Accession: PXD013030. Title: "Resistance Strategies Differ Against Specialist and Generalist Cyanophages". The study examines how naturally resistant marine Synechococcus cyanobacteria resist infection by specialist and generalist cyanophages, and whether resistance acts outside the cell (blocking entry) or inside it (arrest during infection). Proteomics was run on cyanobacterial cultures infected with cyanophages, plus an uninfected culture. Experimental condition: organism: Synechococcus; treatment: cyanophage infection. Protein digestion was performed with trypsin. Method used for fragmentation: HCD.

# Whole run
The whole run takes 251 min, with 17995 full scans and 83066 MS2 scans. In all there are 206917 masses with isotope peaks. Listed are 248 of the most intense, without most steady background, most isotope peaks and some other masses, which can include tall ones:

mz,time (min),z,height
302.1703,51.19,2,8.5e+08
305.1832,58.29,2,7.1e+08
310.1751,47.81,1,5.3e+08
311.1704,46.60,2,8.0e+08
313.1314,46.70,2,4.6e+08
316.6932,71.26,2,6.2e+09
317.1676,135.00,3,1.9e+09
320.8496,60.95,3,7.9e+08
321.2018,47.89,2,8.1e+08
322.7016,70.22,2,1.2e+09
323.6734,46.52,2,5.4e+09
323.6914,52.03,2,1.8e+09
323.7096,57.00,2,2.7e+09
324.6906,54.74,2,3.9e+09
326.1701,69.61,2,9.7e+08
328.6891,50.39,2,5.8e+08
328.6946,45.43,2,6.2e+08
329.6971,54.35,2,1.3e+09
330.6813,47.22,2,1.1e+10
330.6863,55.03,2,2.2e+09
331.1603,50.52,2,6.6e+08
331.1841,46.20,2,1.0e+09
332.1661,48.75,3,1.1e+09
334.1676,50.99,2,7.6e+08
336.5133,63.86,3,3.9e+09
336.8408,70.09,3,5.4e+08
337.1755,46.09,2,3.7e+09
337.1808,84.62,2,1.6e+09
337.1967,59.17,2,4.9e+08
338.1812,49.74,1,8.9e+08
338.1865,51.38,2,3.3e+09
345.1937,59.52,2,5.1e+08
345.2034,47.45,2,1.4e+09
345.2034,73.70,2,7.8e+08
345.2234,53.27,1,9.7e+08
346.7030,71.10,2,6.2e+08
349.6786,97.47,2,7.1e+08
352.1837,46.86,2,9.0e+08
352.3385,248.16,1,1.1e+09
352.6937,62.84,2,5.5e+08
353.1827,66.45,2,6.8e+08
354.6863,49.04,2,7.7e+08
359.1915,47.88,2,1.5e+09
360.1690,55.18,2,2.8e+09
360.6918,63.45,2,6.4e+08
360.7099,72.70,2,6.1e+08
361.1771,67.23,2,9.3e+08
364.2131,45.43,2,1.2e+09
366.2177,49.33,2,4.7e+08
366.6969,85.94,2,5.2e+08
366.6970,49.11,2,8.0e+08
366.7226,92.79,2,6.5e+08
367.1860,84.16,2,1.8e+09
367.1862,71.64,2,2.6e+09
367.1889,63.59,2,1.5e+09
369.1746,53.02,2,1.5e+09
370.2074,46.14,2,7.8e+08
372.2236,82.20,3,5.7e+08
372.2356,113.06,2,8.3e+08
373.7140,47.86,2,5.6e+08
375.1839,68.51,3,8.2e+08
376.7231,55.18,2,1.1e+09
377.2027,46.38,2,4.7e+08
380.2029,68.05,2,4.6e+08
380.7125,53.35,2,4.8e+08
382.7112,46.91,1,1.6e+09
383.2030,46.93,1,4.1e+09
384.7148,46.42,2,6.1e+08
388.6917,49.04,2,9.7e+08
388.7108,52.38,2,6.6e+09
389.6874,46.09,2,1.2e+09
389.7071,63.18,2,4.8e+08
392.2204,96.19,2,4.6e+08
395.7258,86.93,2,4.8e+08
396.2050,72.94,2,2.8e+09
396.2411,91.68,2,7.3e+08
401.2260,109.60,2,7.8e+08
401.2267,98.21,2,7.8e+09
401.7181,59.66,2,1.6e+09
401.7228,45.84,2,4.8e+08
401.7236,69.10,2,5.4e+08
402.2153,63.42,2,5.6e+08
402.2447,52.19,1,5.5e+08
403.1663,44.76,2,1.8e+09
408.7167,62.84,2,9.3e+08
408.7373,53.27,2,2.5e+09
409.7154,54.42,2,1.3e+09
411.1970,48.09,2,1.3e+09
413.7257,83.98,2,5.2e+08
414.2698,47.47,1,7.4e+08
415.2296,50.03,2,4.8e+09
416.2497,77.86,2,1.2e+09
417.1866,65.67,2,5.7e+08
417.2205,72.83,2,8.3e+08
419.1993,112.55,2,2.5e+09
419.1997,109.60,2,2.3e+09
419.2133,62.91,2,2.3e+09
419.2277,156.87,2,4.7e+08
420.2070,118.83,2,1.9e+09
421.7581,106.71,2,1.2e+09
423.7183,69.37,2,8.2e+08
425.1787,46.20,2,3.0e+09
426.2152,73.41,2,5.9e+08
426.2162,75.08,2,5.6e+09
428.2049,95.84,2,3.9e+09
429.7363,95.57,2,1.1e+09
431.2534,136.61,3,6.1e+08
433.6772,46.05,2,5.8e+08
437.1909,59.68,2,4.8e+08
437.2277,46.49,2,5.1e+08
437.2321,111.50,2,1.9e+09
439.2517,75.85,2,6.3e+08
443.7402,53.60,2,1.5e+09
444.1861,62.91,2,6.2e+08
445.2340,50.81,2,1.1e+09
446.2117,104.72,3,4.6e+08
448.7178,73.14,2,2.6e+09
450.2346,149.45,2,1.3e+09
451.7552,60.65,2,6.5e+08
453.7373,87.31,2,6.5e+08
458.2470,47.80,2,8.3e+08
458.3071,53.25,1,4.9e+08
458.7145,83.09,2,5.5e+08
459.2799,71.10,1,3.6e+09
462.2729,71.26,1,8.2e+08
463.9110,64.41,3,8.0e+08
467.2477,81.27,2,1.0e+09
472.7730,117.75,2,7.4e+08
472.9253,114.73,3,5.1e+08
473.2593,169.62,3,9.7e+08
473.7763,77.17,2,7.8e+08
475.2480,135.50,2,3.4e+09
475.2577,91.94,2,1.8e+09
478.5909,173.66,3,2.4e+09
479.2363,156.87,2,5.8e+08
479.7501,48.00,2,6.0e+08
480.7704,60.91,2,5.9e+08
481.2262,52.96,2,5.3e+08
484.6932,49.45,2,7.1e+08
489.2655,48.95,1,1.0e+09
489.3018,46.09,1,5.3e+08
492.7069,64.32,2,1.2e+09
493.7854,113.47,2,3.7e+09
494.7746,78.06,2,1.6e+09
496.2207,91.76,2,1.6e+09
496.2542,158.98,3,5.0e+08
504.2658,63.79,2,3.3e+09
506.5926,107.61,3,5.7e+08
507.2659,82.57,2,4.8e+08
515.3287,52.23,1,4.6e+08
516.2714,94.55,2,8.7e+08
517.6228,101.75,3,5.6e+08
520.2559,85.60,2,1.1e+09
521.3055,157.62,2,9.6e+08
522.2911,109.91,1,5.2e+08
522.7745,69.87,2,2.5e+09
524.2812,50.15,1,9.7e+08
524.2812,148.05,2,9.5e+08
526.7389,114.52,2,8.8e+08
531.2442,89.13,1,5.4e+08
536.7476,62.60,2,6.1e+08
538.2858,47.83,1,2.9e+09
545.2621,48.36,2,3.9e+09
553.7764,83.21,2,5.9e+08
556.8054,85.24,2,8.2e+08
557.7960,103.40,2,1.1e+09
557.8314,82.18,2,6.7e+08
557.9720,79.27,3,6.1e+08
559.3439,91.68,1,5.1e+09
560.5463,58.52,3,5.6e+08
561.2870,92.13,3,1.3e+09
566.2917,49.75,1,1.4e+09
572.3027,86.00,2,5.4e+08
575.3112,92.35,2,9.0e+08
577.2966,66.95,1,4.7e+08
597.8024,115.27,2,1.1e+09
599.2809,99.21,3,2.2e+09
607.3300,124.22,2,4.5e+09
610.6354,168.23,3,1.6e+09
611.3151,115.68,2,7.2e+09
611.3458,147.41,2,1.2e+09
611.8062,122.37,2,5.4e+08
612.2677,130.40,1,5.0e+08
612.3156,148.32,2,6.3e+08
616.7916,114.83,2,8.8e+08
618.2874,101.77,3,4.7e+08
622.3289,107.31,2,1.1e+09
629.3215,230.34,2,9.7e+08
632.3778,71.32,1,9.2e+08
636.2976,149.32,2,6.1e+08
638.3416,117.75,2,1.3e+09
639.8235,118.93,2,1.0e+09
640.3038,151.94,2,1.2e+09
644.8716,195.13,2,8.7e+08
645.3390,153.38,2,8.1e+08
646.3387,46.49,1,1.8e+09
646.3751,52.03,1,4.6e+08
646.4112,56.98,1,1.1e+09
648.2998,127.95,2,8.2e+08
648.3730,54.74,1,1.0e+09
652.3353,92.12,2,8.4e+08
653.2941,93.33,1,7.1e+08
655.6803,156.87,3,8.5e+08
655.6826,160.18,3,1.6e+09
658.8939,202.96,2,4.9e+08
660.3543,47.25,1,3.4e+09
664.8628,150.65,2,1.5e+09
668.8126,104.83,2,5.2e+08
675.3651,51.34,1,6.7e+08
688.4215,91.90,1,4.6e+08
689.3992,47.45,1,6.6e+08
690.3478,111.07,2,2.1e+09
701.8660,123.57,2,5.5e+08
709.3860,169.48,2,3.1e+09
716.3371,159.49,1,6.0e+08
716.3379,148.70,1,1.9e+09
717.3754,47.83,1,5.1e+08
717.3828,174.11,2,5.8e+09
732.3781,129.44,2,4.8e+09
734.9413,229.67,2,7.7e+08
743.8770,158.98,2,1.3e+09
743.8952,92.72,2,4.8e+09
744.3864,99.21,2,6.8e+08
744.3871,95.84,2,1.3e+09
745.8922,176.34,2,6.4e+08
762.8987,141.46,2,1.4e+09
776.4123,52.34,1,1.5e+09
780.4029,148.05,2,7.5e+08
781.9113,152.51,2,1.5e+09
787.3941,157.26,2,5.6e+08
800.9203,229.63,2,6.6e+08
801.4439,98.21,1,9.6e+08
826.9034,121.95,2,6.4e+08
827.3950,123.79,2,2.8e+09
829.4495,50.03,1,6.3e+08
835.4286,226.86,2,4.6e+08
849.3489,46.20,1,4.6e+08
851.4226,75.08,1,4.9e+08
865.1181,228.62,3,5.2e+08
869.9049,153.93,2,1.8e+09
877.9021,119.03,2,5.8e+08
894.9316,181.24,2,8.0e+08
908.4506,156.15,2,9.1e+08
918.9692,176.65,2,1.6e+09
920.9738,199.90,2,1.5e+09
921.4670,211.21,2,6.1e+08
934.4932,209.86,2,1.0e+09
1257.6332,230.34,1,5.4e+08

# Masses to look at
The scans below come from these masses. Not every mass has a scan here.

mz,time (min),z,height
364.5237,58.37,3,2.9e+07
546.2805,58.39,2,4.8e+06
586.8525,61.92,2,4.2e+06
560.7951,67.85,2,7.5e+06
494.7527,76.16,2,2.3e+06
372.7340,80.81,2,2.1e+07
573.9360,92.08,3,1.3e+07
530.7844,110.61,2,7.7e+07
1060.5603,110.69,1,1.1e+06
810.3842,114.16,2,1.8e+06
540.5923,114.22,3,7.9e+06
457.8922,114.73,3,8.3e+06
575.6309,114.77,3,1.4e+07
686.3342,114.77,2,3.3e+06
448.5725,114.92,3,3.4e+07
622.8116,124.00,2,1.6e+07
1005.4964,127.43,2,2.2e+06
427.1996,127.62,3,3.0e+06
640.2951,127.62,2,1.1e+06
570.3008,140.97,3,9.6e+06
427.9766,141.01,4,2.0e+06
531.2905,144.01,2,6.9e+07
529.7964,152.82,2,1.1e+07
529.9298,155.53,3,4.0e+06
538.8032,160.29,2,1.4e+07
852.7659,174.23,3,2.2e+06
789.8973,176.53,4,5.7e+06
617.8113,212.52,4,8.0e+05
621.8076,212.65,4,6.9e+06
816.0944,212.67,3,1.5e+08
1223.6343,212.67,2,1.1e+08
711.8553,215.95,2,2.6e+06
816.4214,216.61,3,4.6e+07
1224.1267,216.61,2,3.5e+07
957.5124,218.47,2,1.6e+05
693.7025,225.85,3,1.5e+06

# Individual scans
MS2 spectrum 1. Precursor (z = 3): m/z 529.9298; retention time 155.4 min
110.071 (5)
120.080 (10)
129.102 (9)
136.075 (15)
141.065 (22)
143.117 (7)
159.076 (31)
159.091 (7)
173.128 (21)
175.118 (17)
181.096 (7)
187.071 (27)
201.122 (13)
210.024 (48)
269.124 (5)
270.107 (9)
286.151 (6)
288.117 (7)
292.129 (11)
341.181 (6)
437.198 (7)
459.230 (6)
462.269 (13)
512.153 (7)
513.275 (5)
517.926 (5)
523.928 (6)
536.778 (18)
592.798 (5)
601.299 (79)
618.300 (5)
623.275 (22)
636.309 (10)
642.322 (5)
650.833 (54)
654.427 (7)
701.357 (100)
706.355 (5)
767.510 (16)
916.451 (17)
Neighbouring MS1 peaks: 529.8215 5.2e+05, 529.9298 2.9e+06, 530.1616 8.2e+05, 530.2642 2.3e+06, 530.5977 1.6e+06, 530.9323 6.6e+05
Fragment matches: 159.08 a2+, 159.09 W immonium, 173.13 int TV-CO, 175.12 y1+, 187.07 b2+, 201.12 int TV, 270.11 b3-H2O+, 286.15 int ER, 288.12 b3+, 437.20 y3+, 523.93 precursor-H2O+++, 536.78 y8++, 601.30 y9++, 623.28 y4+, 642.32 y10-NH3++, 650.83 y10++, 701.36 y11++, 916.45 y7+
Best hit: GETVERPPVWMMR [high, 99%]

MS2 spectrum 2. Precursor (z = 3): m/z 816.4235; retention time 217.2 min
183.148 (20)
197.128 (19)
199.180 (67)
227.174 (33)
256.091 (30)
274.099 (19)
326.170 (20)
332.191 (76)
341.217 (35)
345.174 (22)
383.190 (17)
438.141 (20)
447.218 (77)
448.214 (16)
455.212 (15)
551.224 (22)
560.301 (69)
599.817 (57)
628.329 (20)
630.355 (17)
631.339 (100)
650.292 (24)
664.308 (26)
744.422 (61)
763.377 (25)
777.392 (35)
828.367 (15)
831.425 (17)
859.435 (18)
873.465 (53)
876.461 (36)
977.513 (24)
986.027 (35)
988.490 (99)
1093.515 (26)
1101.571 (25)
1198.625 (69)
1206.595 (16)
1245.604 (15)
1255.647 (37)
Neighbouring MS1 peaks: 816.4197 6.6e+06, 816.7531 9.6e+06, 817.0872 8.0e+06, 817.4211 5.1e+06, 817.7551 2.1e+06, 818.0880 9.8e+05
Fragment matches: 199.18 a2+, 227.17 b2+, 326.17 int PLD, 332.19 y3+, 341.22 b3+, 383.19 int GPLD, 438.14 int NYC[+57.0215], 447.22 y4+, 455.21 int PLDE, 551.22 int INYC[+57.0215], 560.30 y5+, 599.82 y11++, 628.33 y12++, 631.34 y6+, 664.31 b5+, 744.42 y7+, 777.39 b6+, 859.44 b7-NH3+, 873.47 y8+, 876.46 b7+, 977.51 b8+, 988.49 y9+, 1101.57 y10+, 1198.63 y11+, 1255.65 y12+
Best hit: LINYC[+57.0215]LVTGGTGPLDELAIN[+0.9840]GQK [high, 99%]

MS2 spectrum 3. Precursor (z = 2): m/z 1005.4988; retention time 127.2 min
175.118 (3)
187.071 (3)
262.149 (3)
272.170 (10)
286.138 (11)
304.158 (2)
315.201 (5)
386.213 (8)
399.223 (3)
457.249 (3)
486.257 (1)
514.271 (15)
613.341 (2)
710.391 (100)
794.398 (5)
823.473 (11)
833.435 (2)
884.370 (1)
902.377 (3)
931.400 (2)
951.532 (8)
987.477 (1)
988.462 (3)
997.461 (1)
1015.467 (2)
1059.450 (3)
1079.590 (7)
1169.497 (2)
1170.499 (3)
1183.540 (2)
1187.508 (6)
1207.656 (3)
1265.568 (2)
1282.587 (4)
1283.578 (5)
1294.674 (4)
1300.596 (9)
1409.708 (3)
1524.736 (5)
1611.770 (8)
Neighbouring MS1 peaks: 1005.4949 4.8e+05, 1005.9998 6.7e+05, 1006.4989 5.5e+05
Fragment matches: 175.12 y1+, 187.07 b2+, 272.17 y2+, 286.14 b3+, 386.21 y3+, 399.22 b4+, 457.25 y4+, 486.26 b5+, 514.27 y5+, 613.34 y6+, 710.39 y7+, 823.47 y8+, 931.40 b9+, 951.53 y9+, 1059.45 b10+, 1079.59 y10+, 1169.50 b11-H2O+, 1170.50 b11-H2O+ iso1, 1187.51 b11+, 1207.66 y11+, 1282.59 b12-H2O+, 1283.58 b12-NH3+, 1294.67 y12+, 1300.60 b12+, 1409.71 y13+, 1524.74 y14+, 1611.77 y15+
Best hit: GEVLSDDSQQQIPVGANPR [high, 99%]

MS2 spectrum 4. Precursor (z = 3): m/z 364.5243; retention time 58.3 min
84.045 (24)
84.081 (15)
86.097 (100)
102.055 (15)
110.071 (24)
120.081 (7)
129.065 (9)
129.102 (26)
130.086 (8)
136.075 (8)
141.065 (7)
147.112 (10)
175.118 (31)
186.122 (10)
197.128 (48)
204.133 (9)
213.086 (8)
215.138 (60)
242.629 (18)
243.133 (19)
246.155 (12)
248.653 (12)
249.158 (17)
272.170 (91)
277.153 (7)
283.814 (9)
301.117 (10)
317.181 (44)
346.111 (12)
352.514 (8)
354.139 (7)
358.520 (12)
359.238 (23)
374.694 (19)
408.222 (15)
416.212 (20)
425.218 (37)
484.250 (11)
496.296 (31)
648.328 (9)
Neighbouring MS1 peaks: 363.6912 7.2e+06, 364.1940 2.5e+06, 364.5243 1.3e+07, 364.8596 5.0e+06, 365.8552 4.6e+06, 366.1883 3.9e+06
Fragment matches: 84.05 E-H2O immonium, 86.10 L/I immonium, 102.06 a1+, 110.07 H immonium, 175.12 y1+, 215.14 a2+, 243.13 b2+, 246.16 y2+, 248.65 y4++, 283.81 y7+++, 317.18 y5++, 354.14 int TDH, 358.52 precursor-H2O+++, 359.24 y3+, 374.69 y6++, 416.21 y7-H2O++, 425.22 y7++, 496.30 y4+
Best hit: ELTDHHLAR [high, 99%]

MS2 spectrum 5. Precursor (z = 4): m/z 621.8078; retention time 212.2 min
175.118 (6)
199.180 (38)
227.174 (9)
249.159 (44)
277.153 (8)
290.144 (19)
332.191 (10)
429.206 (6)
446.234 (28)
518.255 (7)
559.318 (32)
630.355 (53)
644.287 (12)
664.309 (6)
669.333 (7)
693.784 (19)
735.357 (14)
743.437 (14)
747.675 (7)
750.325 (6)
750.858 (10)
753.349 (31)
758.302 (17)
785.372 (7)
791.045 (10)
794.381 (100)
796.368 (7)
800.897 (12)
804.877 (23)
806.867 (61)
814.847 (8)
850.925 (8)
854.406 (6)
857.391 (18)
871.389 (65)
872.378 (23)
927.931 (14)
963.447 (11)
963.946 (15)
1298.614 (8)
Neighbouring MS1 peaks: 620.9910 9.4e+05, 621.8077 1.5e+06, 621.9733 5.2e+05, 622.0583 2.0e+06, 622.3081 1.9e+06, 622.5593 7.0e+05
Fragment matches: 199.18 a2+, 227.17 b2+, 332.19 y3+, 429.21 y4-NH3+, 446.23 y4+, 559.32 y5+, 630.36 y6+, 664.31 b5+, 743.44 y7+, 796.37 y16-NH3++, 804.88 y16++, 854.41 y17++
Best hit: LINYC[+57.0215]LVTGGTGPLDELAINGQK and a calcium ion in place of two protons (+37.947 Da), position not fixed by the fragments [low, 40%]

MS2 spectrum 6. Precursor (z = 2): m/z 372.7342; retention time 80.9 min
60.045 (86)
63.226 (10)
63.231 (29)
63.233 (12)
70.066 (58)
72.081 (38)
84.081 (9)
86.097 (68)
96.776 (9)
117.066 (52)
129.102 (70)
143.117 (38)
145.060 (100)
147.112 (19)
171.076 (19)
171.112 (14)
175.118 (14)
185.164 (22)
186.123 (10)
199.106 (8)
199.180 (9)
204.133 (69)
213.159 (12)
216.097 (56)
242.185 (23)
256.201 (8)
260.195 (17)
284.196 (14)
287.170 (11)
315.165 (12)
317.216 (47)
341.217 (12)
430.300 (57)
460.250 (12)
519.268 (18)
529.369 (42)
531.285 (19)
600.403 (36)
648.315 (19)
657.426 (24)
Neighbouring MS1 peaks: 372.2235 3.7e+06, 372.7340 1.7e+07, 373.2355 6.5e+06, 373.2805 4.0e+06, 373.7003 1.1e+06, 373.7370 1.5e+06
Fragment matches: 60.05 a1+, 72.08 V immonium, 84.08 K-NH3 immonium, 86.10 L/I immonium, 117.07 a2+, 129.10 y1-H2O+, 143.12 int AV-CO, 145.06 b2+, 147.11 y1+, 171.11 int AV, 185.16 int VL-CO, 186.12 y2-H2O+, 204.13 y2+, 213.16 int VL, 216.10 b3+, 284.20 int AVL, 287.17 a4+, 315.17 b4+, 317.22 y3+, 341.22 int GAVL, 430.30 y4+, 529.37 y5+, 600.40 y6+, 657.43 y7+
Best hit: SGAVLIGK [high, 99%]

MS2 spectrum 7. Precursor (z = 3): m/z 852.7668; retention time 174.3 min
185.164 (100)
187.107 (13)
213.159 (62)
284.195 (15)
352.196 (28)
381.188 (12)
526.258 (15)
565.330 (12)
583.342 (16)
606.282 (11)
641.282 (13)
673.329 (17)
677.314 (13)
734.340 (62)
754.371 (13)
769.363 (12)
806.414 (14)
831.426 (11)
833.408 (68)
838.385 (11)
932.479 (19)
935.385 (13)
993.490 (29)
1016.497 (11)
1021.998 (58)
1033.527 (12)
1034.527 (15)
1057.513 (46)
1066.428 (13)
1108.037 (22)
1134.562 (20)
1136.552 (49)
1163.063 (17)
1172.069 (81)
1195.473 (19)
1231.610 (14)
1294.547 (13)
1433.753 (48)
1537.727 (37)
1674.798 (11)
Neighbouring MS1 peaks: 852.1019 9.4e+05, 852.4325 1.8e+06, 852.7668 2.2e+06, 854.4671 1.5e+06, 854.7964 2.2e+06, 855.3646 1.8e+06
Fragment matches: 185.16 a2+, 213.16 b2+, 284.20 b3+, 352.20 y3+, 526.26 y5+, 641.28 y6+, 754.37 y7+, 769.36 y14++, 993.49 y18++, 1022.00 y19++, 1057.51 y20++, 1108.04 y21++, 1136.55 y22++, 1163.06 y23-H2O++, 1172.07 y23++, 1537.73 y14+, 1674.80 y15+
Best hit: LVAGTAGPTIHPQLDMAQLDSSPVH with an M+1 precursor [high, 99%]

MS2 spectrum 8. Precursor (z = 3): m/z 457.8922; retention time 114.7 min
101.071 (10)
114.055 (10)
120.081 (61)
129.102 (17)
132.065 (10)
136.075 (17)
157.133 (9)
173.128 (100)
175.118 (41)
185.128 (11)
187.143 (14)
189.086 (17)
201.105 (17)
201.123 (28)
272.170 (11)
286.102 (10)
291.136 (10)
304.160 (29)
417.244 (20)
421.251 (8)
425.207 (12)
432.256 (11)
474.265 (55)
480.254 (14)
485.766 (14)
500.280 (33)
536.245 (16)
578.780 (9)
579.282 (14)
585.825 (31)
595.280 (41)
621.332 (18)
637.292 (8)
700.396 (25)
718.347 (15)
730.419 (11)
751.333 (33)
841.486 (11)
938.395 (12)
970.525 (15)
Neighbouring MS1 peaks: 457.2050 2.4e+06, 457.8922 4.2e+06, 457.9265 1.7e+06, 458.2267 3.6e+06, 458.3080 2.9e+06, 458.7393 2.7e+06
Fragment matches: 120.08 F immonium, 136.08 Y immonium, 175.12 y1+, 304.16 y2+, 417.24 y3+, 474.27 y4+, 536.25 b4+, 621.33 y5+, 637.29 b5+, 718.35 y6-NH3+, 751.33 b6+, 938.40 b8-NH3+
Best hit: TRYDTNFGIER [high, 99%]

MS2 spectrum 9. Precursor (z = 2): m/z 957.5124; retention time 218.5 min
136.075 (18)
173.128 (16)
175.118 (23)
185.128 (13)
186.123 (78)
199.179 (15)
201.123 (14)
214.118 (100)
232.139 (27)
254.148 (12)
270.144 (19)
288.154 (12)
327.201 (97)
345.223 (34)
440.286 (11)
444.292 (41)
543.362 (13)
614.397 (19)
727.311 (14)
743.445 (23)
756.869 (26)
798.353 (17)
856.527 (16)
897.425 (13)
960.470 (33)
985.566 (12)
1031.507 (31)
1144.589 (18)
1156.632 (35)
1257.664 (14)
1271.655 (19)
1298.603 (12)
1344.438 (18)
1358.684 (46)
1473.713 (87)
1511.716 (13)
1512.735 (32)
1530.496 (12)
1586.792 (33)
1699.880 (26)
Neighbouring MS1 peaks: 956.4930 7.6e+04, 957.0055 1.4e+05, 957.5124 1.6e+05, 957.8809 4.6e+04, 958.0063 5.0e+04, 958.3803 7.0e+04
Fragment matches: 175.12 y1+, 232.14 y2+, 345.22 y3+, 444.29 y4+, 543.36 y5+, 614.40 y6+, 743.45 y7+, 856.53 y8+, 985.57 y9+, 1298.60 b12+, 1511.72 y14-H2O+
Best hit: GLIVDENGEEIEAVVLGR with an M+2 precursor [fairly high, 90%]

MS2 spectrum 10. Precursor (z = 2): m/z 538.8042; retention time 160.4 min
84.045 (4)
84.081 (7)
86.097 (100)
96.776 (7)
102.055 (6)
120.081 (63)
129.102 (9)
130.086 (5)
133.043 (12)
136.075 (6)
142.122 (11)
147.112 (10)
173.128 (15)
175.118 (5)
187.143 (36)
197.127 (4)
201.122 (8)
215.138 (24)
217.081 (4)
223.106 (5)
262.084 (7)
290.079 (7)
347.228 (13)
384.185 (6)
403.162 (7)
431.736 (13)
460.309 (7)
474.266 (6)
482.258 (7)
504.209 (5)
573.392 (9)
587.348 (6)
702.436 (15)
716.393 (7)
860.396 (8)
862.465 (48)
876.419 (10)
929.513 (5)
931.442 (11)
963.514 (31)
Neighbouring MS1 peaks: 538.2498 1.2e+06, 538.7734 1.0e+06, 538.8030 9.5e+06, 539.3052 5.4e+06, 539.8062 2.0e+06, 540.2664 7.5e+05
Fragment matches: 84.05 E-H2O immonium, 84.08 K-NH3 immonium, 86.10 L/I immonium, 102.06 E immonium, 129.10 y1-H2O+, 130.09 y1-NH3+, 133.04 C(cam) immonium, 147.11 y1+, 173.13 int LS-CO, 187.14 a2+, 197.13 b2-H2O+, 201.12 int LS, 215.14 b2+, 262.08 int TC[+57.0215], 290.08 int C[+57.0215]E, 347.23 y3+, 403.16 int C[+57.0215]EL, 431.74 y7++, 460.31 y4+, 482.26 y8++, 504.21 b4+, 573.39 y5+, 702.44 y6+, 862.47 y7+, 963.51 y8+
Best hit: ITC[+57.0215]ELLSLK [high, 99%]

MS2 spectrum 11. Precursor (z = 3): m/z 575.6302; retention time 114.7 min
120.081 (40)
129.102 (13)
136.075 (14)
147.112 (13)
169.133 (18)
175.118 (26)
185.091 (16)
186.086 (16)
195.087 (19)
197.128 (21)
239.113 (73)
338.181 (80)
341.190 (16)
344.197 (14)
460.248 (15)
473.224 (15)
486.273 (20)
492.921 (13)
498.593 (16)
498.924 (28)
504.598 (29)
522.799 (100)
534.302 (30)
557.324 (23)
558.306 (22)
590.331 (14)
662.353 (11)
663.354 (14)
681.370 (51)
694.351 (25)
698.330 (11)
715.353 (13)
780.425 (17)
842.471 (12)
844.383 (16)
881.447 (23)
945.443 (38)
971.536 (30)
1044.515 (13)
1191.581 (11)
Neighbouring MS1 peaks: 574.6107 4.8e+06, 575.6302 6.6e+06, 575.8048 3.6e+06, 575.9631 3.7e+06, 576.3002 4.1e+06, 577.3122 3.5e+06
Fragment matches: 120.08 F immonium, 129.10 y1-H2O+, 147.11 y1+, 169.13 int VP-CO, 195.09 int GH, 197.13 int VP, 239.11 b2+, 338.18 b3+, 341.19 y3+, 344.20 int PVF, 473.22 y8++, 534.30 b5+, 662.35 y12-CH4SO++, 663.35 b6-H2O+, 681.37 b6+, 694.35 y12++, 698.33 y6-NH3+, 715.35 y6+, 881.45 y8-CH4SO+, 945.44 y8+, 1044.52 y9+, 1191.58 y10+
Best hit: THVPVFVTEQM[+15.9949]VGHK [high, 99%]

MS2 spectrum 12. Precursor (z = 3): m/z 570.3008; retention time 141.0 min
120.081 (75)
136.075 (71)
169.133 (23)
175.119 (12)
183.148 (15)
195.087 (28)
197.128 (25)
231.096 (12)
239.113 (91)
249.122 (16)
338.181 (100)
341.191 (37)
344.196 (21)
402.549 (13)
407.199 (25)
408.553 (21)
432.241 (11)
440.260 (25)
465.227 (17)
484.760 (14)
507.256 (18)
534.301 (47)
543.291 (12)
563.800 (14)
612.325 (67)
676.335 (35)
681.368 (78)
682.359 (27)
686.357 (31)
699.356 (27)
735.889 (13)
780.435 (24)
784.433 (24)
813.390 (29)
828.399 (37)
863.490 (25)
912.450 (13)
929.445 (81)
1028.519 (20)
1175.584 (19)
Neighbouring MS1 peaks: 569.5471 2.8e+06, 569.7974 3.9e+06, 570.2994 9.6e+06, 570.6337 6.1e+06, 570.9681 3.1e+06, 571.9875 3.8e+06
Compared with scan 11, this peptide measures about 15.99 Da lighter. The peaks in common include that scan's b2+, b3+, b5+, b6+ and y3+. Shifted by that mass, divided by the ion's charge: scan 11's y6+ to 699.36, y8+ to 929.45, y8++ to 465.23, y9+ to 1028.52, y10+ to 1175.58.
Fragment matches: 120.08 F immonium, 169.13 int VP-CO, 195.09 int GH, 197.13 int VP, 231.10 int TE, 239.11 b2+, 338.18 b3+, 341.19 y3+, 344.20 int PVF, 432.24 b8-H2O++, 440.26 y4+, 465.23 y8++, 534.30 b5+, 676.34 b12-NH3++, 681.37 b6+, 686.36 y12++, 699.36 y6+, 735.89 y13++, 780.44 b7+, 828.40 y7+, 929.45 y8+, 1028.52 y9+, 1175.58 y10+
Best hit: THVPVFVTEQMVGHK [high, 99%]

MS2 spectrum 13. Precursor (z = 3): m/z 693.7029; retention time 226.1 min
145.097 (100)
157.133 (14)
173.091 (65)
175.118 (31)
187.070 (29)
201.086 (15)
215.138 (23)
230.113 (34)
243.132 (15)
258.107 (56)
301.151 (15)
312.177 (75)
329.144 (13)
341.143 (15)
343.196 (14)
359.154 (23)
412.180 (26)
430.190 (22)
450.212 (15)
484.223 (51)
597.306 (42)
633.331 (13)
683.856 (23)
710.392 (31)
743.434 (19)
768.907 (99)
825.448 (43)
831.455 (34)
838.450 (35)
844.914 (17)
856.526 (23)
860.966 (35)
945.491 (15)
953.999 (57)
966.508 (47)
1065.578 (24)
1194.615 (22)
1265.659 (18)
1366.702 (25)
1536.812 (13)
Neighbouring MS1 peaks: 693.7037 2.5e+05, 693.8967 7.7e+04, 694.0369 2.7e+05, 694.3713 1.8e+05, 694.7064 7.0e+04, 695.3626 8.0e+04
Fragment matches: 145.10 a2+, 173.09 b2+, 175.12 y1+, 187.07 int GE, 201.09 int EA, 215.14 int LT, 230.11 b3+, 258.11 int AGE, 312.18 y2+, 329.14 int AGEA, 341.14 b4-H2O+, 343.20 int GLTA, 359.15 b4+, 412.18 b5-H2O+, 430.19 b5+, 484.22 y4+, 597.31 y5+, 633.33 y11++, 683.86 y12++, 710.39 y6+, 768.91 y14++, 825.45 y15++, 838.45 y7+, 860.97 y16++, 945.49 y18-NH3++, 954.00 y18++, 966.51 y8+, 1065.58 y9+, 1194.62 y10+, 1265.66 y11+, 1366.70 y12+, 1536.81 y14+
Best hit: TAGEAIGLTAEVQQLLGDHR [fairly high, 90%]

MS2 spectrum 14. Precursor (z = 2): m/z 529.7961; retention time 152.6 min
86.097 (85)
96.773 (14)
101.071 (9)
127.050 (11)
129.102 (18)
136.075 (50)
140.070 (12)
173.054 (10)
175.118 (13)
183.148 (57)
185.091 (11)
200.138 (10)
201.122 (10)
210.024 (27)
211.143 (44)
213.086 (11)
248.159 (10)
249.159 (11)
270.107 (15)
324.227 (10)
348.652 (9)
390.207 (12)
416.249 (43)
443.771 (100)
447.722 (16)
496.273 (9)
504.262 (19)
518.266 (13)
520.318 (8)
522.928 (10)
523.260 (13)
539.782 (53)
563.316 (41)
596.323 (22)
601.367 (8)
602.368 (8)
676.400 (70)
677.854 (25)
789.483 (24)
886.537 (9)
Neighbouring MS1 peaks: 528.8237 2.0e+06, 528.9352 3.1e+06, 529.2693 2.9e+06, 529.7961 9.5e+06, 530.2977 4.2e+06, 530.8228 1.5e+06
Fragment matches: 86.10 L/I immonium, 129.10 y1-H2O+, 173.05 b2+, 183.15 int PL-CO, 185.09 int DP-CO, 211.14 int PL, 213.09 int DP, 248.16 y2+, 270.11 b3+, 324.23 int PLL, 416.25 y4+, 443.77 y8++, 496.27 b5+, 563.32 y5+, 676.40 y6+, 789.48 y7+, 886.54 y8+
Best hit: GDPLLFPATK [high, 99%]

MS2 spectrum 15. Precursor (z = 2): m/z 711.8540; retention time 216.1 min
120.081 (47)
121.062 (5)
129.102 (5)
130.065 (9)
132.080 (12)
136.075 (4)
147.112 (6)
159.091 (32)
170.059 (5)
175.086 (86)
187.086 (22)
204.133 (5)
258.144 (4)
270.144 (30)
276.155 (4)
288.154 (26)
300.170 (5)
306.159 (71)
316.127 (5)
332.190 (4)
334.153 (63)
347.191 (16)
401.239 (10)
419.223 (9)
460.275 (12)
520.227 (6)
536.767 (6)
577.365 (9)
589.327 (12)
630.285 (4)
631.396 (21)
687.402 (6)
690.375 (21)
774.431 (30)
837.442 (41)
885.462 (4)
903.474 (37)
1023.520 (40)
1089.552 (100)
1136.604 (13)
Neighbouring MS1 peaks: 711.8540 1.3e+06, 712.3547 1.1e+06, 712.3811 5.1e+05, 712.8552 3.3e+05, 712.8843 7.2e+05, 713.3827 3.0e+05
Fragment matches: 120.08 F immonium, 129.10 y1-H2O+, 147.11 y1+, 159.09 W immonium, 258.14 y2-H2O+, 276.16 y2+, 306.16 a2+, 316.13 int WE, 334.15 b2+, 347.19 y3+, 460.28 y4+, 520.23 b3+, 536.77 y9-NH3++, 687.40 y6+, 774.43 y7+, 885.46 y8-H2O+, 903.47 y8+, 1089.55 y9+
Best hit: FWWESNLLAEK [high, 99%]

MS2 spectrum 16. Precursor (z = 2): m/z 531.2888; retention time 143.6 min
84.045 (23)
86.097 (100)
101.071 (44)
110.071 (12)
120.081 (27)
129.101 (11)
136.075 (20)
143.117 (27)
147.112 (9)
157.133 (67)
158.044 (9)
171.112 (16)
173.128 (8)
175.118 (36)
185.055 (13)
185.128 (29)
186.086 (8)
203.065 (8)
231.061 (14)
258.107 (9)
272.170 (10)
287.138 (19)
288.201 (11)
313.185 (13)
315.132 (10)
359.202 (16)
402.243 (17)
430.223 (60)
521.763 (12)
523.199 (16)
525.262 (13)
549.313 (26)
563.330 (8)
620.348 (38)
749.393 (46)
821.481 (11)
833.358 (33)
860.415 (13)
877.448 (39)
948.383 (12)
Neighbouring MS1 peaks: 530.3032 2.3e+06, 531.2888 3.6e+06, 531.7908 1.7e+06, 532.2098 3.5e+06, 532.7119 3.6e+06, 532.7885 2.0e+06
Fragment matches: 84.05 E-H2O immonium, 86.10 L/I immonium, 101.07 Q immonium, 120.08 F immonium, 157.13 a2+, 175.12 y1+, 185.13 b2+, 258.11 int QE, 288.20 y2+, 313.19 b3+, 402.24 y3+, 430.22 y7-H2O++, 549.31 y4+, 620.35 y5+, 749.39 y6+, 860.42 y7-NH3+, 877.45 y7+
Best hit: AIQEAFNLR [low, 50%]; alternatively ALQEAFNLR [low, 50%]
I/L variants: identical fragment masses.

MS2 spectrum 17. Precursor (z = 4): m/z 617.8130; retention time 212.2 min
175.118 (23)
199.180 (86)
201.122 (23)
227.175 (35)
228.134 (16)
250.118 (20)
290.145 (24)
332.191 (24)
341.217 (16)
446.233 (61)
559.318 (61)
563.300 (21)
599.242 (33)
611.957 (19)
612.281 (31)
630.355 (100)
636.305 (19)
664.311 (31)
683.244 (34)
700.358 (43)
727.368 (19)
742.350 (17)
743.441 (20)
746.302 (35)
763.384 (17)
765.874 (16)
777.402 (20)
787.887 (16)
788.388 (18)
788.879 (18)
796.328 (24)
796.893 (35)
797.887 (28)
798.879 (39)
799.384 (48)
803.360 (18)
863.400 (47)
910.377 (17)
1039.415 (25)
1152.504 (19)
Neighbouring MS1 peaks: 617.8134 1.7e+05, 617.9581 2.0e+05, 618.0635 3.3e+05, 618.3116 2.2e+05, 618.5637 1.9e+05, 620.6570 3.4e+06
Fragment matches: 199.18 a2+, 201.12 int VT, 227.18 b2+, 228.13 int IN, 332.19 y3+, 341.22 b3+, 446.23 y4+, 559.32 y5+, 630.36 y6+, 664.31 b5+, 743.44 y7+, 787.89 y16-H2O++, 788.39 y16-NH3++, 796.89 y16++
Best hit: LINYC[+57.0215]LVTGGTGPLDELAINGQK with a sodium ion in place of a proton (+21.982 Da); the site is not settled [low, 40%]

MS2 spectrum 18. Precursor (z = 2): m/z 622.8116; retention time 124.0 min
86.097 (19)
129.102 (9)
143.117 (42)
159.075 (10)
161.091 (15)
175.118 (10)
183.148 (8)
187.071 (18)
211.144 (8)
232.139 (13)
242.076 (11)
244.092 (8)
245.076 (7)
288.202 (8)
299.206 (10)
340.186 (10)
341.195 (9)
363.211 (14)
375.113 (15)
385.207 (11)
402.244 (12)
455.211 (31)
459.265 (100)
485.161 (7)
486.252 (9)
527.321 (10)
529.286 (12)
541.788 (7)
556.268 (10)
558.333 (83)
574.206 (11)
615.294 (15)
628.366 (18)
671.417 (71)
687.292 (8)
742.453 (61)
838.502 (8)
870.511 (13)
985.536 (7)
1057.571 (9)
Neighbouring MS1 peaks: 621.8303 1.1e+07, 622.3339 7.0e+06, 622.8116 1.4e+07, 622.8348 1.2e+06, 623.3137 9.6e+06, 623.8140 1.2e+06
Fragment matches: 86.10 L/I immonium, 175.12 y1+, 232.14 y2+, 242.08 b3-H2O+, 244.09 int DQ, 375.11 b4+, 402.24 y4+, 459.27 y5+, 485.16 b5-H2O+, 558.33 y6+, 574.21 b6+, 671.42 y7+, 687.29 b7+, 742.45 y8+, 870.51 y9+, 985.54 y10+
Best hit: GSDDQALVGGLGR [high, 99%]

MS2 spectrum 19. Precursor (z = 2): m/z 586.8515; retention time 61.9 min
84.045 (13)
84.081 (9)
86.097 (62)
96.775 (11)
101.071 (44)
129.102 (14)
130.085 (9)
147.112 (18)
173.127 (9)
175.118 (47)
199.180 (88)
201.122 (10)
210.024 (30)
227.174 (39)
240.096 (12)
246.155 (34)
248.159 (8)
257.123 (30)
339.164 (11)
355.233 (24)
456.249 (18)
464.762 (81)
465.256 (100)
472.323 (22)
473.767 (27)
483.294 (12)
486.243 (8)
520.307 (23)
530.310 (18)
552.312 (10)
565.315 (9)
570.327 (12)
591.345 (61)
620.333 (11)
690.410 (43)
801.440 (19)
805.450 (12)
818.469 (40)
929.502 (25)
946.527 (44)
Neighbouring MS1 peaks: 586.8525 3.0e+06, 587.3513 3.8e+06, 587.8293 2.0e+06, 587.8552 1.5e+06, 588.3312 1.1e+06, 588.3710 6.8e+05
Fragment matches: 84.05 Q-NH3 immonium, 84.08 K-NH3 immonium, 86.10 L/I immonium, 101.07 Q immonium, 129.10 y1-H2O+, 130.09 y1-NH3+, 147.11 y1+, 199.18 a2+, 227.17 b2+, 248.16 y2+, 257.12 int QQ, 355.23 b3+, 464.76 y8-H2O++, 465.26 y8-NH3++, 473.77 y8++, 483.29 b4+, 520.31 y4+, 530.31 y9++, 591.35 y5+, 690.41 y6+, 801.44 y7-NH3+, 818.47 y7+, 929.50 y8-NH3+, 946.53 y8+
Best hit: LIQQVASK[+57.0215]TK [medium, 75%]

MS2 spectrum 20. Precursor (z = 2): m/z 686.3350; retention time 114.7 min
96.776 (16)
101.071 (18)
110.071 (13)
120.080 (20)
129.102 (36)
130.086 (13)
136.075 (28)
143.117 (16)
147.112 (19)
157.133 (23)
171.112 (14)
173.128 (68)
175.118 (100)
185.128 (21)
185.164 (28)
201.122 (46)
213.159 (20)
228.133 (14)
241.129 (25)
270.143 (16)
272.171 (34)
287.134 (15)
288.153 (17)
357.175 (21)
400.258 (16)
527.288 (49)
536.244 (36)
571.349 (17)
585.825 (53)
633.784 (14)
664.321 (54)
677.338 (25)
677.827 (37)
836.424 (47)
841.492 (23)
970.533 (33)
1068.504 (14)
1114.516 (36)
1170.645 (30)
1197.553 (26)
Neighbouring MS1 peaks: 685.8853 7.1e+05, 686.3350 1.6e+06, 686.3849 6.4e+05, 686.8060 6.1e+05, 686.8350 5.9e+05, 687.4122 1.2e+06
Fragment matches: 120.08 F immonium, 136.08 Y immonium, 175.12 y1+, 241.13 b2-NH3+, 287.13 y2-NH3+, 536.24 b4+, 677.83 precursor-NH3++, 836.42 y7+, 1068.50 b9+, 1114.52 y9+, 1197.55 b10+
Best hit: TRYDTNFGIER [fairly high, 90%]

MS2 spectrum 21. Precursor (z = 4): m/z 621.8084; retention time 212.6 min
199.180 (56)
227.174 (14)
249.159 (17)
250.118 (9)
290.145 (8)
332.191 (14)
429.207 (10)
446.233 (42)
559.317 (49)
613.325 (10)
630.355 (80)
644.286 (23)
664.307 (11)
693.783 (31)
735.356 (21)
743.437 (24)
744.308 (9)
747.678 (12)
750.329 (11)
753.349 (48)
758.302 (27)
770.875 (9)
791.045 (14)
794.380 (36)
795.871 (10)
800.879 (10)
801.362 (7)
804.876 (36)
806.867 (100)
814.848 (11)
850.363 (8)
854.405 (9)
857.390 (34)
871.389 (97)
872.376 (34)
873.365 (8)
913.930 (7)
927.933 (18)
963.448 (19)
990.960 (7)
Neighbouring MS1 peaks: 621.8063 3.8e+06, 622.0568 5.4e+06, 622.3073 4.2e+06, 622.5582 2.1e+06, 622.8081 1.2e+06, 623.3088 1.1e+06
Fragment matches: 199.18 a2+, 227.17 b2+, 332.19 y3+, 429.21 y4-NH3+, 446.23 y4+, 559.32 y5+, 613.33 y6-NH3+, 630.36 y6+, 664.31 b5+, 743.44 y7+, 795.87 y16-H2O++, 804.88 y16++, 854.41 y17++
Best hit: LINYC[+57.0215]LVTGGTGPLDELAINGQK + a potassium ion in place of a proton (+37.956 Da) (site open) [low, 40%]

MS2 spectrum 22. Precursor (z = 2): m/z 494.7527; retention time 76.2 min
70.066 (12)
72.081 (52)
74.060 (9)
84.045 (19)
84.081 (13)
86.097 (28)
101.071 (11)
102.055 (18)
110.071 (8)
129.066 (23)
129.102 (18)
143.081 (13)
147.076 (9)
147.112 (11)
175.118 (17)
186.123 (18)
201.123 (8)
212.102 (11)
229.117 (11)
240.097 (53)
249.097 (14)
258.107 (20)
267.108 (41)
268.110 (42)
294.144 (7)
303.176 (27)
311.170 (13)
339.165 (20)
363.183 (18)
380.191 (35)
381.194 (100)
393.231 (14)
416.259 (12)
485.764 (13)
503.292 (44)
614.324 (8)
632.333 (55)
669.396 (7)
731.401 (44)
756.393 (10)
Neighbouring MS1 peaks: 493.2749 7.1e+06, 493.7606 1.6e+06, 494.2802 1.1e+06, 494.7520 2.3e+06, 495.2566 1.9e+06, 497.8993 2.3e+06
Fragment matches: 72.08 V immonium, 84.05 E-H2O immonium, 86.10 L/I immonium, 101.07 Q immonium, 102.06 a1+, 129.07 int GA, 175.12 y1+, 201.12 int SL, 229.12 int VE, 240.10 b2-H2O+, 258.11 b2+, 303.18 y3+, 339.17 b3-H2O+, 416.26 y4+, 503.29 y5+, 614.32 y6-H2O+, 632.33 y6+, 731.40 y7+
Best hit: EQVESLGAR [fairly high, 90%]

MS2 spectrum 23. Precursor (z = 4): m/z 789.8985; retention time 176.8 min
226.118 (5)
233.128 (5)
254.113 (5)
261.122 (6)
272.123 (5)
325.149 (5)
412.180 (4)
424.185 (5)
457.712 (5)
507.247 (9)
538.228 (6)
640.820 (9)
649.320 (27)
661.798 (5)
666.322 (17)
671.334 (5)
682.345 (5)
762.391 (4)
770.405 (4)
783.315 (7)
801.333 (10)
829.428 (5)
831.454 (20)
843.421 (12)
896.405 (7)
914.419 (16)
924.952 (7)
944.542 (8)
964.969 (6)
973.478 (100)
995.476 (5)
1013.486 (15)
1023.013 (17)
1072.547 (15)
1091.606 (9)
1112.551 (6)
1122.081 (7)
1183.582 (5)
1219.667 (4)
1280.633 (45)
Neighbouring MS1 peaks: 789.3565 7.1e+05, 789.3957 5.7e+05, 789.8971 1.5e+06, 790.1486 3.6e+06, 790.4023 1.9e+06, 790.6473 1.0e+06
Fragment matches: 226.12 int PQ, 233.13 int PY-CO, 254.11 b3-H2O+, 261.12 int PY, 272.12 b3+, 325.15 b4-H2O+, 412.18 b5-H2O+, 424.19 int PYY, 538.23 int PYYN, 640.82 y11++, 649.32 y16+++, 666.32 int PYYNK, 682.35 y17+++, 801.33 b10+, 829.43 y7+, 843.42 y14++, 896.41 b11-H2O+, 914.42 b11+, 924.95 y15++, 964.97 y16-NH3++, 973.48 y16++, 995.48 b12-H2O+, 1013.49 b12+, 1023.01 y17++, 1072.55 y18++, 1112.55 b13+, 1122.08 y19++, 1183.58 y10+, 1280.63 y11+
Best hit: EAAASGADGALVVVPYYNKPPQEGLEAHFR [fairly high, 90%]

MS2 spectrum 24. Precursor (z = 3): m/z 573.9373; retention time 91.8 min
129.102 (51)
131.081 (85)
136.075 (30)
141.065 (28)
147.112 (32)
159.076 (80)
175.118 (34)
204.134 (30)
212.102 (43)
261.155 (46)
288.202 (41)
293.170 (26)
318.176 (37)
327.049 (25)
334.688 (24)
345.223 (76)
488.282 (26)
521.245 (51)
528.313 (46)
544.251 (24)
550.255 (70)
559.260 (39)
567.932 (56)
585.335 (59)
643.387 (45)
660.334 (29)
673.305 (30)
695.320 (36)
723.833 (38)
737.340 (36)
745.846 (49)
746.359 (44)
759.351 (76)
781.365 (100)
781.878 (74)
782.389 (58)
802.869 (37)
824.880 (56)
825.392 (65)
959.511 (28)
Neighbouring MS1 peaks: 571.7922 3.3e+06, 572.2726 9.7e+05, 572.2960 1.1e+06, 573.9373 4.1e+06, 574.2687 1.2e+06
Fragment matches: no ion series assigned
Best hit: no peptide assigned

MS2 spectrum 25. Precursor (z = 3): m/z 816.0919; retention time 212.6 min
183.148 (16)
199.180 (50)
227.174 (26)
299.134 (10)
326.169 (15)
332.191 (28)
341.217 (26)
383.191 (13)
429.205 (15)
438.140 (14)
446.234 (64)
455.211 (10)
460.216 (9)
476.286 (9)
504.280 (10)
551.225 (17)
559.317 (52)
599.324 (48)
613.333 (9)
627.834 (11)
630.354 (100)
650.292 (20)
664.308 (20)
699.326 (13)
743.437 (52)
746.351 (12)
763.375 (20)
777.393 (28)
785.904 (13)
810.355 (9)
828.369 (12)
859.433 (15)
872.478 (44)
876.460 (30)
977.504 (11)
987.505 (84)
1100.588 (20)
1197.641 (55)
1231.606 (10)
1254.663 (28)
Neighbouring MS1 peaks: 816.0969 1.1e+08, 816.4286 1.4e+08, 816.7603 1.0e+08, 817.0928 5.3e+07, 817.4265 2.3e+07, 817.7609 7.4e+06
Against scan 2, the neutral mass is about 0.99 Da lighter. The peaks in common include scan 2's b2+, b3+, b5+, b6+, b7+, b8+ and y3+. Shifted by that mass: scan 2's y4+ to 446.23, y5+ to 559.32, y6+ to 630.35, y7+ to 743.44, y8+ to 872.48.
Fragment matches: 199.18 a2+, 227.17 b2+, 326.17 int PLD, 332.19 y3+, 341.22 b3+, 383.19 int GPLD, 429.21 y4-NH3+, 438.14 int NYC[+57.0215], 446.23 y4+, 455.21 int PLDE, 476.29 a4+, 504.28 b4+, 551.23 int INYC[+57.0215], 559.32 y5+, 599.32 y11++, 613.33 y6-NH3+, 627.83 y12++, 630.35 y6+, 664.31 b5+, 743.44 y7+, 777.39 b6+, 785.90 y16++, 859.43 b7-NH3+, 872.48 y8+, 876.46 b7+, 977.50 b8+, 987.51 y9+, 1100.59 y10+, 1197.64 y11+, 1231.61 b12-H2O+, 1254.66 y12+
Best hit: LINYC[+57.0215]LVTGGTGPLDELAINGQK [high, 99%]

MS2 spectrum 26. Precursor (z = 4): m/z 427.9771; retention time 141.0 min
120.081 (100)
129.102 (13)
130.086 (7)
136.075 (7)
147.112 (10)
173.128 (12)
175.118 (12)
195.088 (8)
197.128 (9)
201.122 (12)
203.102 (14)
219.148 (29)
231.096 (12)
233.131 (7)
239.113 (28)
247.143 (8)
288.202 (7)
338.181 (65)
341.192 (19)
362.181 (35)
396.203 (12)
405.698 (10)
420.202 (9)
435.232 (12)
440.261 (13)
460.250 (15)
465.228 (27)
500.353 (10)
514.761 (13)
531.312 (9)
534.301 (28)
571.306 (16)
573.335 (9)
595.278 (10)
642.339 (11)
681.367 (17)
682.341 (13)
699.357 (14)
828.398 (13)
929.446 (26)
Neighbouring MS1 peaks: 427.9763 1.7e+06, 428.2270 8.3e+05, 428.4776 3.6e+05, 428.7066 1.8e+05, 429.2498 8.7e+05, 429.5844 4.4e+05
The same neutral mass as scan 12, at another charge and at about the same time. Recurring here: that scan's b5+, b6+, y3+, y4+, y6+, y7+, y8+ and y8++.
Fragment matches: 120.08 F immonium, 129.10 y1-H2O+, 130.09 y1-NH3+, 147.11 y1+, 173.13 int VT-CO, 195.09 int GH, 197.13 int VP, 201.12 int VT, 203.10 int TE-CO, 219.15 int VF-CO, 231.10 int TE, 239.11 b2+, 247.14 int VF, 338.18 b3+, 341.19 y3+, 405.70 y7-H2O++, 435.23 b4+, 440.26 y4+, 465.23 y8++, 514.76 y9++, 534.30 b5+, 571.31 y5+, 681.37 b6+, 699.36 y6+, 828.40 y7+, 929.45 y8+
Best hit: THVPVFVTEQMVGHK [high, 99%]

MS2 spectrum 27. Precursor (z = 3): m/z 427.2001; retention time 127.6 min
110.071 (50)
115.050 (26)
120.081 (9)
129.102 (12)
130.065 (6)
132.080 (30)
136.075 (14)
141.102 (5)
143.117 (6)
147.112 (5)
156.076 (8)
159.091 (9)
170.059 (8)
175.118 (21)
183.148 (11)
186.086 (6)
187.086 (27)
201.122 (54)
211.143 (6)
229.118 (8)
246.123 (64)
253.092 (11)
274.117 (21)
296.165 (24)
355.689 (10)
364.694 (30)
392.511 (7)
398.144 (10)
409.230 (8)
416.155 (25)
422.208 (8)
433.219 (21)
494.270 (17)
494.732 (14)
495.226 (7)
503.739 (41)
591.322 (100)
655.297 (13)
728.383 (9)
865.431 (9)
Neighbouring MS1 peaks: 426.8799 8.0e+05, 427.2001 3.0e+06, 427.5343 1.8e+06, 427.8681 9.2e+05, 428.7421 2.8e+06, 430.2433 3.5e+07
Fragment matches: 110.07 H immonium, 136.08 Y immonium, 159.09 W immonium, 175.12 y1+, 246.12 a2+, 253.09 int DH, 274.12 b2+, 296.17 y5++, 364.69 y6++, 416.16 int YDH, 422.21 y7++, 494.27 y4+, 494.73 y8-H2O++, 495.23 y8-NH3++, 503.74 y8++, 591.32 y5+, 728.38 y6+
Best hit: SWYDHPGYVR [high, 99%]

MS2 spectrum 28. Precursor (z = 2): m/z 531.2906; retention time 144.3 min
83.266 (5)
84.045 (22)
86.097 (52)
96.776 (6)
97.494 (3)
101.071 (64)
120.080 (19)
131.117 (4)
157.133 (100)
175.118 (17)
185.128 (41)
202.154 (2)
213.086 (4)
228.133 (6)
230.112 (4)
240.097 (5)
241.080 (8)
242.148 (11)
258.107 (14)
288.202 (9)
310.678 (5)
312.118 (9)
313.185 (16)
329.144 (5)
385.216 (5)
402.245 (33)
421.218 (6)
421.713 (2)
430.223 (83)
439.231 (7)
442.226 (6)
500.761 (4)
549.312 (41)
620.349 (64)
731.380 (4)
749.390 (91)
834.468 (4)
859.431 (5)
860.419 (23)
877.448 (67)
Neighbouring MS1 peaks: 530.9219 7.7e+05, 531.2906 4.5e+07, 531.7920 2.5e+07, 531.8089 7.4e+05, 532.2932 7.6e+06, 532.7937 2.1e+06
Fragment matches: 84.05 E-H2O immonium, 86.10 L/I immonium, 101.07 Q immonium, 120.08 F immonium, 157.13 a2+, 175.12 y1+, 185.13 b2+, 228.13 int NL, 230.11 int QE-CO, 240.10 int QE-H2O, 242.15 int IQ, 258.11 int QE, 288.20 y2+, 310.68 y5++, 313.19 b3+, 329.14 int QEA, 385.22 y3-NH3+, 402.25 y3+, 430.22 y7-H2O++, 439.23 y7++, 442.23 b4+, 549.31 y4+, 620.35 y5+, 731.38 y6-H2O+, 749.39 y6+, 859.43 y7-H2O+, 860.42 y7-NH3+, 877.45 y7+
Best hit: AIQEAFNLR [low, 50%]; alternatively ALQEAFNLR [low, 50%]
I/L variants: identical fragment masses.

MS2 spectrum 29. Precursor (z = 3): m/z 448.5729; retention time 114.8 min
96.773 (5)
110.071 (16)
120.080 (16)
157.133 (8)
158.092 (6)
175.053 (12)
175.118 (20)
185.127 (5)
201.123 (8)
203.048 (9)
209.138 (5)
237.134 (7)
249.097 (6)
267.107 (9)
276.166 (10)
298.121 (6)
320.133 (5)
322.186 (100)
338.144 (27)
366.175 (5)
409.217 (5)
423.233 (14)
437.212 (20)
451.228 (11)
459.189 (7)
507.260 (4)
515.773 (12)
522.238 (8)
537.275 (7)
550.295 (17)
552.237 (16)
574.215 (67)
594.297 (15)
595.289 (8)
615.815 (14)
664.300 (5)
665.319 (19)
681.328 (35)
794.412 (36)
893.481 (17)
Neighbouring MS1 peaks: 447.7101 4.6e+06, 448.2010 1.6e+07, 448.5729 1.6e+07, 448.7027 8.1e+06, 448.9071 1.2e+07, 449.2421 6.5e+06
Fragment matches: no ion series assigned
Best hit: not identified

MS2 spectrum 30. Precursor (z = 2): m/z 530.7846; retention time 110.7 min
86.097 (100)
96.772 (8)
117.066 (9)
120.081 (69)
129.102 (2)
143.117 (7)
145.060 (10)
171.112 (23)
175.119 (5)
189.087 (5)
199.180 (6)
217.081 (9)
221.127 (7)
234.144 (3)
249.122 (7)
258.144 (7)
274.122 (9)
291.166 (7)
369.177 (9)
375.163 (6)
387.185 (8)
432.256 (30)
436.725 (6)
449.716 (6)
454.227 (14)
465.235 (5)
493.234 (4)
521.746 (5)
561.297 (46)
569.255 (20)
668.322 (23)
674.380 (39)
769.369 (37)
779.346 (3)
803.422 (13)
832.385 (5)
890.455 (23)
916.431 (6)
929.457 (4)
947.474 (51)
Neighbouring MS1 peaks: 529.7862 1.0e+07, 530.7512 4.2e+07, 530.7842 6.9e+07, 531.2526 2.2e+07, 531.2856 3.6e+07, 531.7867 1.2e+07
Fragment matches: 86.10 L/I immonium, 117.07 int GS-CO, 143.12 a2+, 145.06 int GS, 171.11 b2+, 175.12 y1+, 189.09 int SE-CO, 217.08 int SE, 258.14 b3+, 369.18 b4-H2O+, 387.19 b4+, 432.26 y4+, 436.73 y8-H2O++, 465.24 y9-H2O++, 561.30 y5+, 668.32 b7-H2O+, 674.38 y6+, 803.42 y7+, 890.46 y8+, 929.46 y9-H2O+, 947.47 y9+
Best hit: IGSELEGSIR [high, 99%]

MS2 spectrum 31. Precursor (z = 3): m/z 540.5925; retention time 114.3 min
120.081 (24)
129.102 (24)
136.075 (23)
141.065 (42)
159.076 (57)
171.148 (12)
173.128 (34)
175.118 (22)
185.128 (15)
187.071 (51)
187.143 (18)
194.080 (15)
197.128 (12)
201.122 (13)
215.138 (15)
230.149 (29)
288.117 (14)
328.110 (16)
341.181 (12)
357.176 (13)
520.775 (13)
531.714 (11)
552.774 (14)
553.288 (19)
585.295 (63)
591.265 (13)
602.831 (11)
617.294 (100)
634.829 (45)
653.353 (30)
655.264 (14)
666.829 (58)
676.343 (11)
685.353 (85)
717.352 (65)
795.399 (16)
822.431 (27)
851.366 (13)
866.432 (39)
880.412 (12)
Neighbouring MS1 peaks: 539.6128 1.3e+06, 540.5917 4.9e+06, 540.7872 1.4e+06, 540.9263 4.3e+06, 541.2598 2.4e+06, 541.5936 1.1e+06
Against scan 1, this peptide measures about 31.99 Da heavier. Recurring here: that scan's b2+, b3+ and y1+. Shifted by that mass, divided by the ion's charge: that scan's y4+ to 655.26, y8++ to 552.77, y9++ to 617.29, y10++ to 666.83, y11++ to 717.35.
Fragment matches: 159.08 a2+, 175.12 y1+, 187.07 b2+, 288.12 b3+, 520.78 y8-CH4SO++, 552.77 y8++, 585.30 y9-CH4SO++, 591.27 y4-CH4SO+, 617.29 y9++, 634.83 y10-CH4SO++, 655.26 y4+, 666.83 y10++, 685.35 y11-CH4SO++, 717.35 y11++, 866.43 b8+
Best hit: GETVERPPVWM[+15.9949]M[+15.9949]R [high, 98%]

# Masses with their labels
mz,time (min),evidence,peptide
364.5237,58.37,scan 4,ELTDHHLAR
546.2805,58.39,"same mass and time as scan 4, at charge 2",ELTDHHLAR
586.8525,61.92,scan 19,LIQQVASK[+57.0215]TK (uncertain)
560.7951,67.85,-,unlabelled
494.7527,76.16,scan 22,EQVESLGAR
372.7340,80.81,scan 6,SGAVLIGK
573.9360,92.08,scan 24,unlabelled
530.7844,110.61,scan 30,IGSELEGSIR
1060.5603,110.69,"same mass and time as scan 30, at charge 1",IGSELEGSIR
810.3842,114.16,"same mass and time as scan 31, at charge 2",GETVERPPVWM[+15.9949]M[+15.9949]R
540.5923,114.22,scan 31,GETVERPPVWM[+15.9949]M[+15.9949]R
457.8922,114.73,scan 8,TRYDTNFGIER
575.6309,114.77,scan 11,THVPVFVTEQM[+15.9949]VGHK
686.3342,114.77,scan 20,TRYDTNFGIER
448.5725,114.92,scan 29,unlabelled
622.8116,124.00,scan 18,GSDDQALVGGLGR
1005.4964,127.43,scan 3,GEVLSDDSQQQIPVGANPR
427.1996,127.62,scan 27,SWYDHPGYVR
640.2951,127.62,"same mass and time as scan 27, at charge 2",SWYDHPGYVR
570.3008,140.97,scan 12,THVPVFVTEQMVGHK
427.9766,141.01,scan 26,THVPVFVTEQMVGHK
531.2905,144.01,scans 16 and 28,AIQEAFNLR (I or L uncertain)
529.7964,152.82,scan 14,GDPLLFPATK
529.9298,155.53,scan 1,GETVERPPVWMMR
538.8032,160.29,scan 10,ITC[+57.0215]ELLSLK
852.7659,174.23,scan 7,LVAGTAGPTIHPQLDMAQLDSSPVH with an M+1 precursor
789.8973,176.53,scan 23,EAAASGADGALVVVPYYNKPPQEGLEAHFR
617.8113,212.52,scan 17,"LINYC[+57.0215]LVTGGTGPLDELAINGQK plus a sodium ion in place of a proton (+21.982 Da), site not determined (only a guess)"
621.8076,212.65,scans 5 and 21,LINYC[+57.0215]LVTGGTGPLDELAINGQK with a potassium ion in place of a proton (+37.956 Da) (unlocalised) (only a guess)
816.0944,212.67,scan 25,LINYC[+57.0215]LVTGGTGPLDELAINGQK
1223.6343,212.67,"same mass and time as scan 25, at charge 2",LINYC[+57.0215]LVTGGTGPLDELAINGQK
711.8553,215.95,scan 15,FWWESNLLAEK
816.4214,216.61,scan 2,LINYC[+57.0215]LVTGGTGPLDELAIN[+0.9840]GQK
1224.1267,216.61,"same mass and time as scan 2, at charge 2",LINYC[+57.0215]LVTGGTGPLDELAIN[+0.9840]GQK
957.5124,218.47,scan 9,GLIVDENGEEIEAVVLGR with an M+2 precursor
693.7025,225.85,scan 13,TAGEAIGLTAEVQQLLGDHR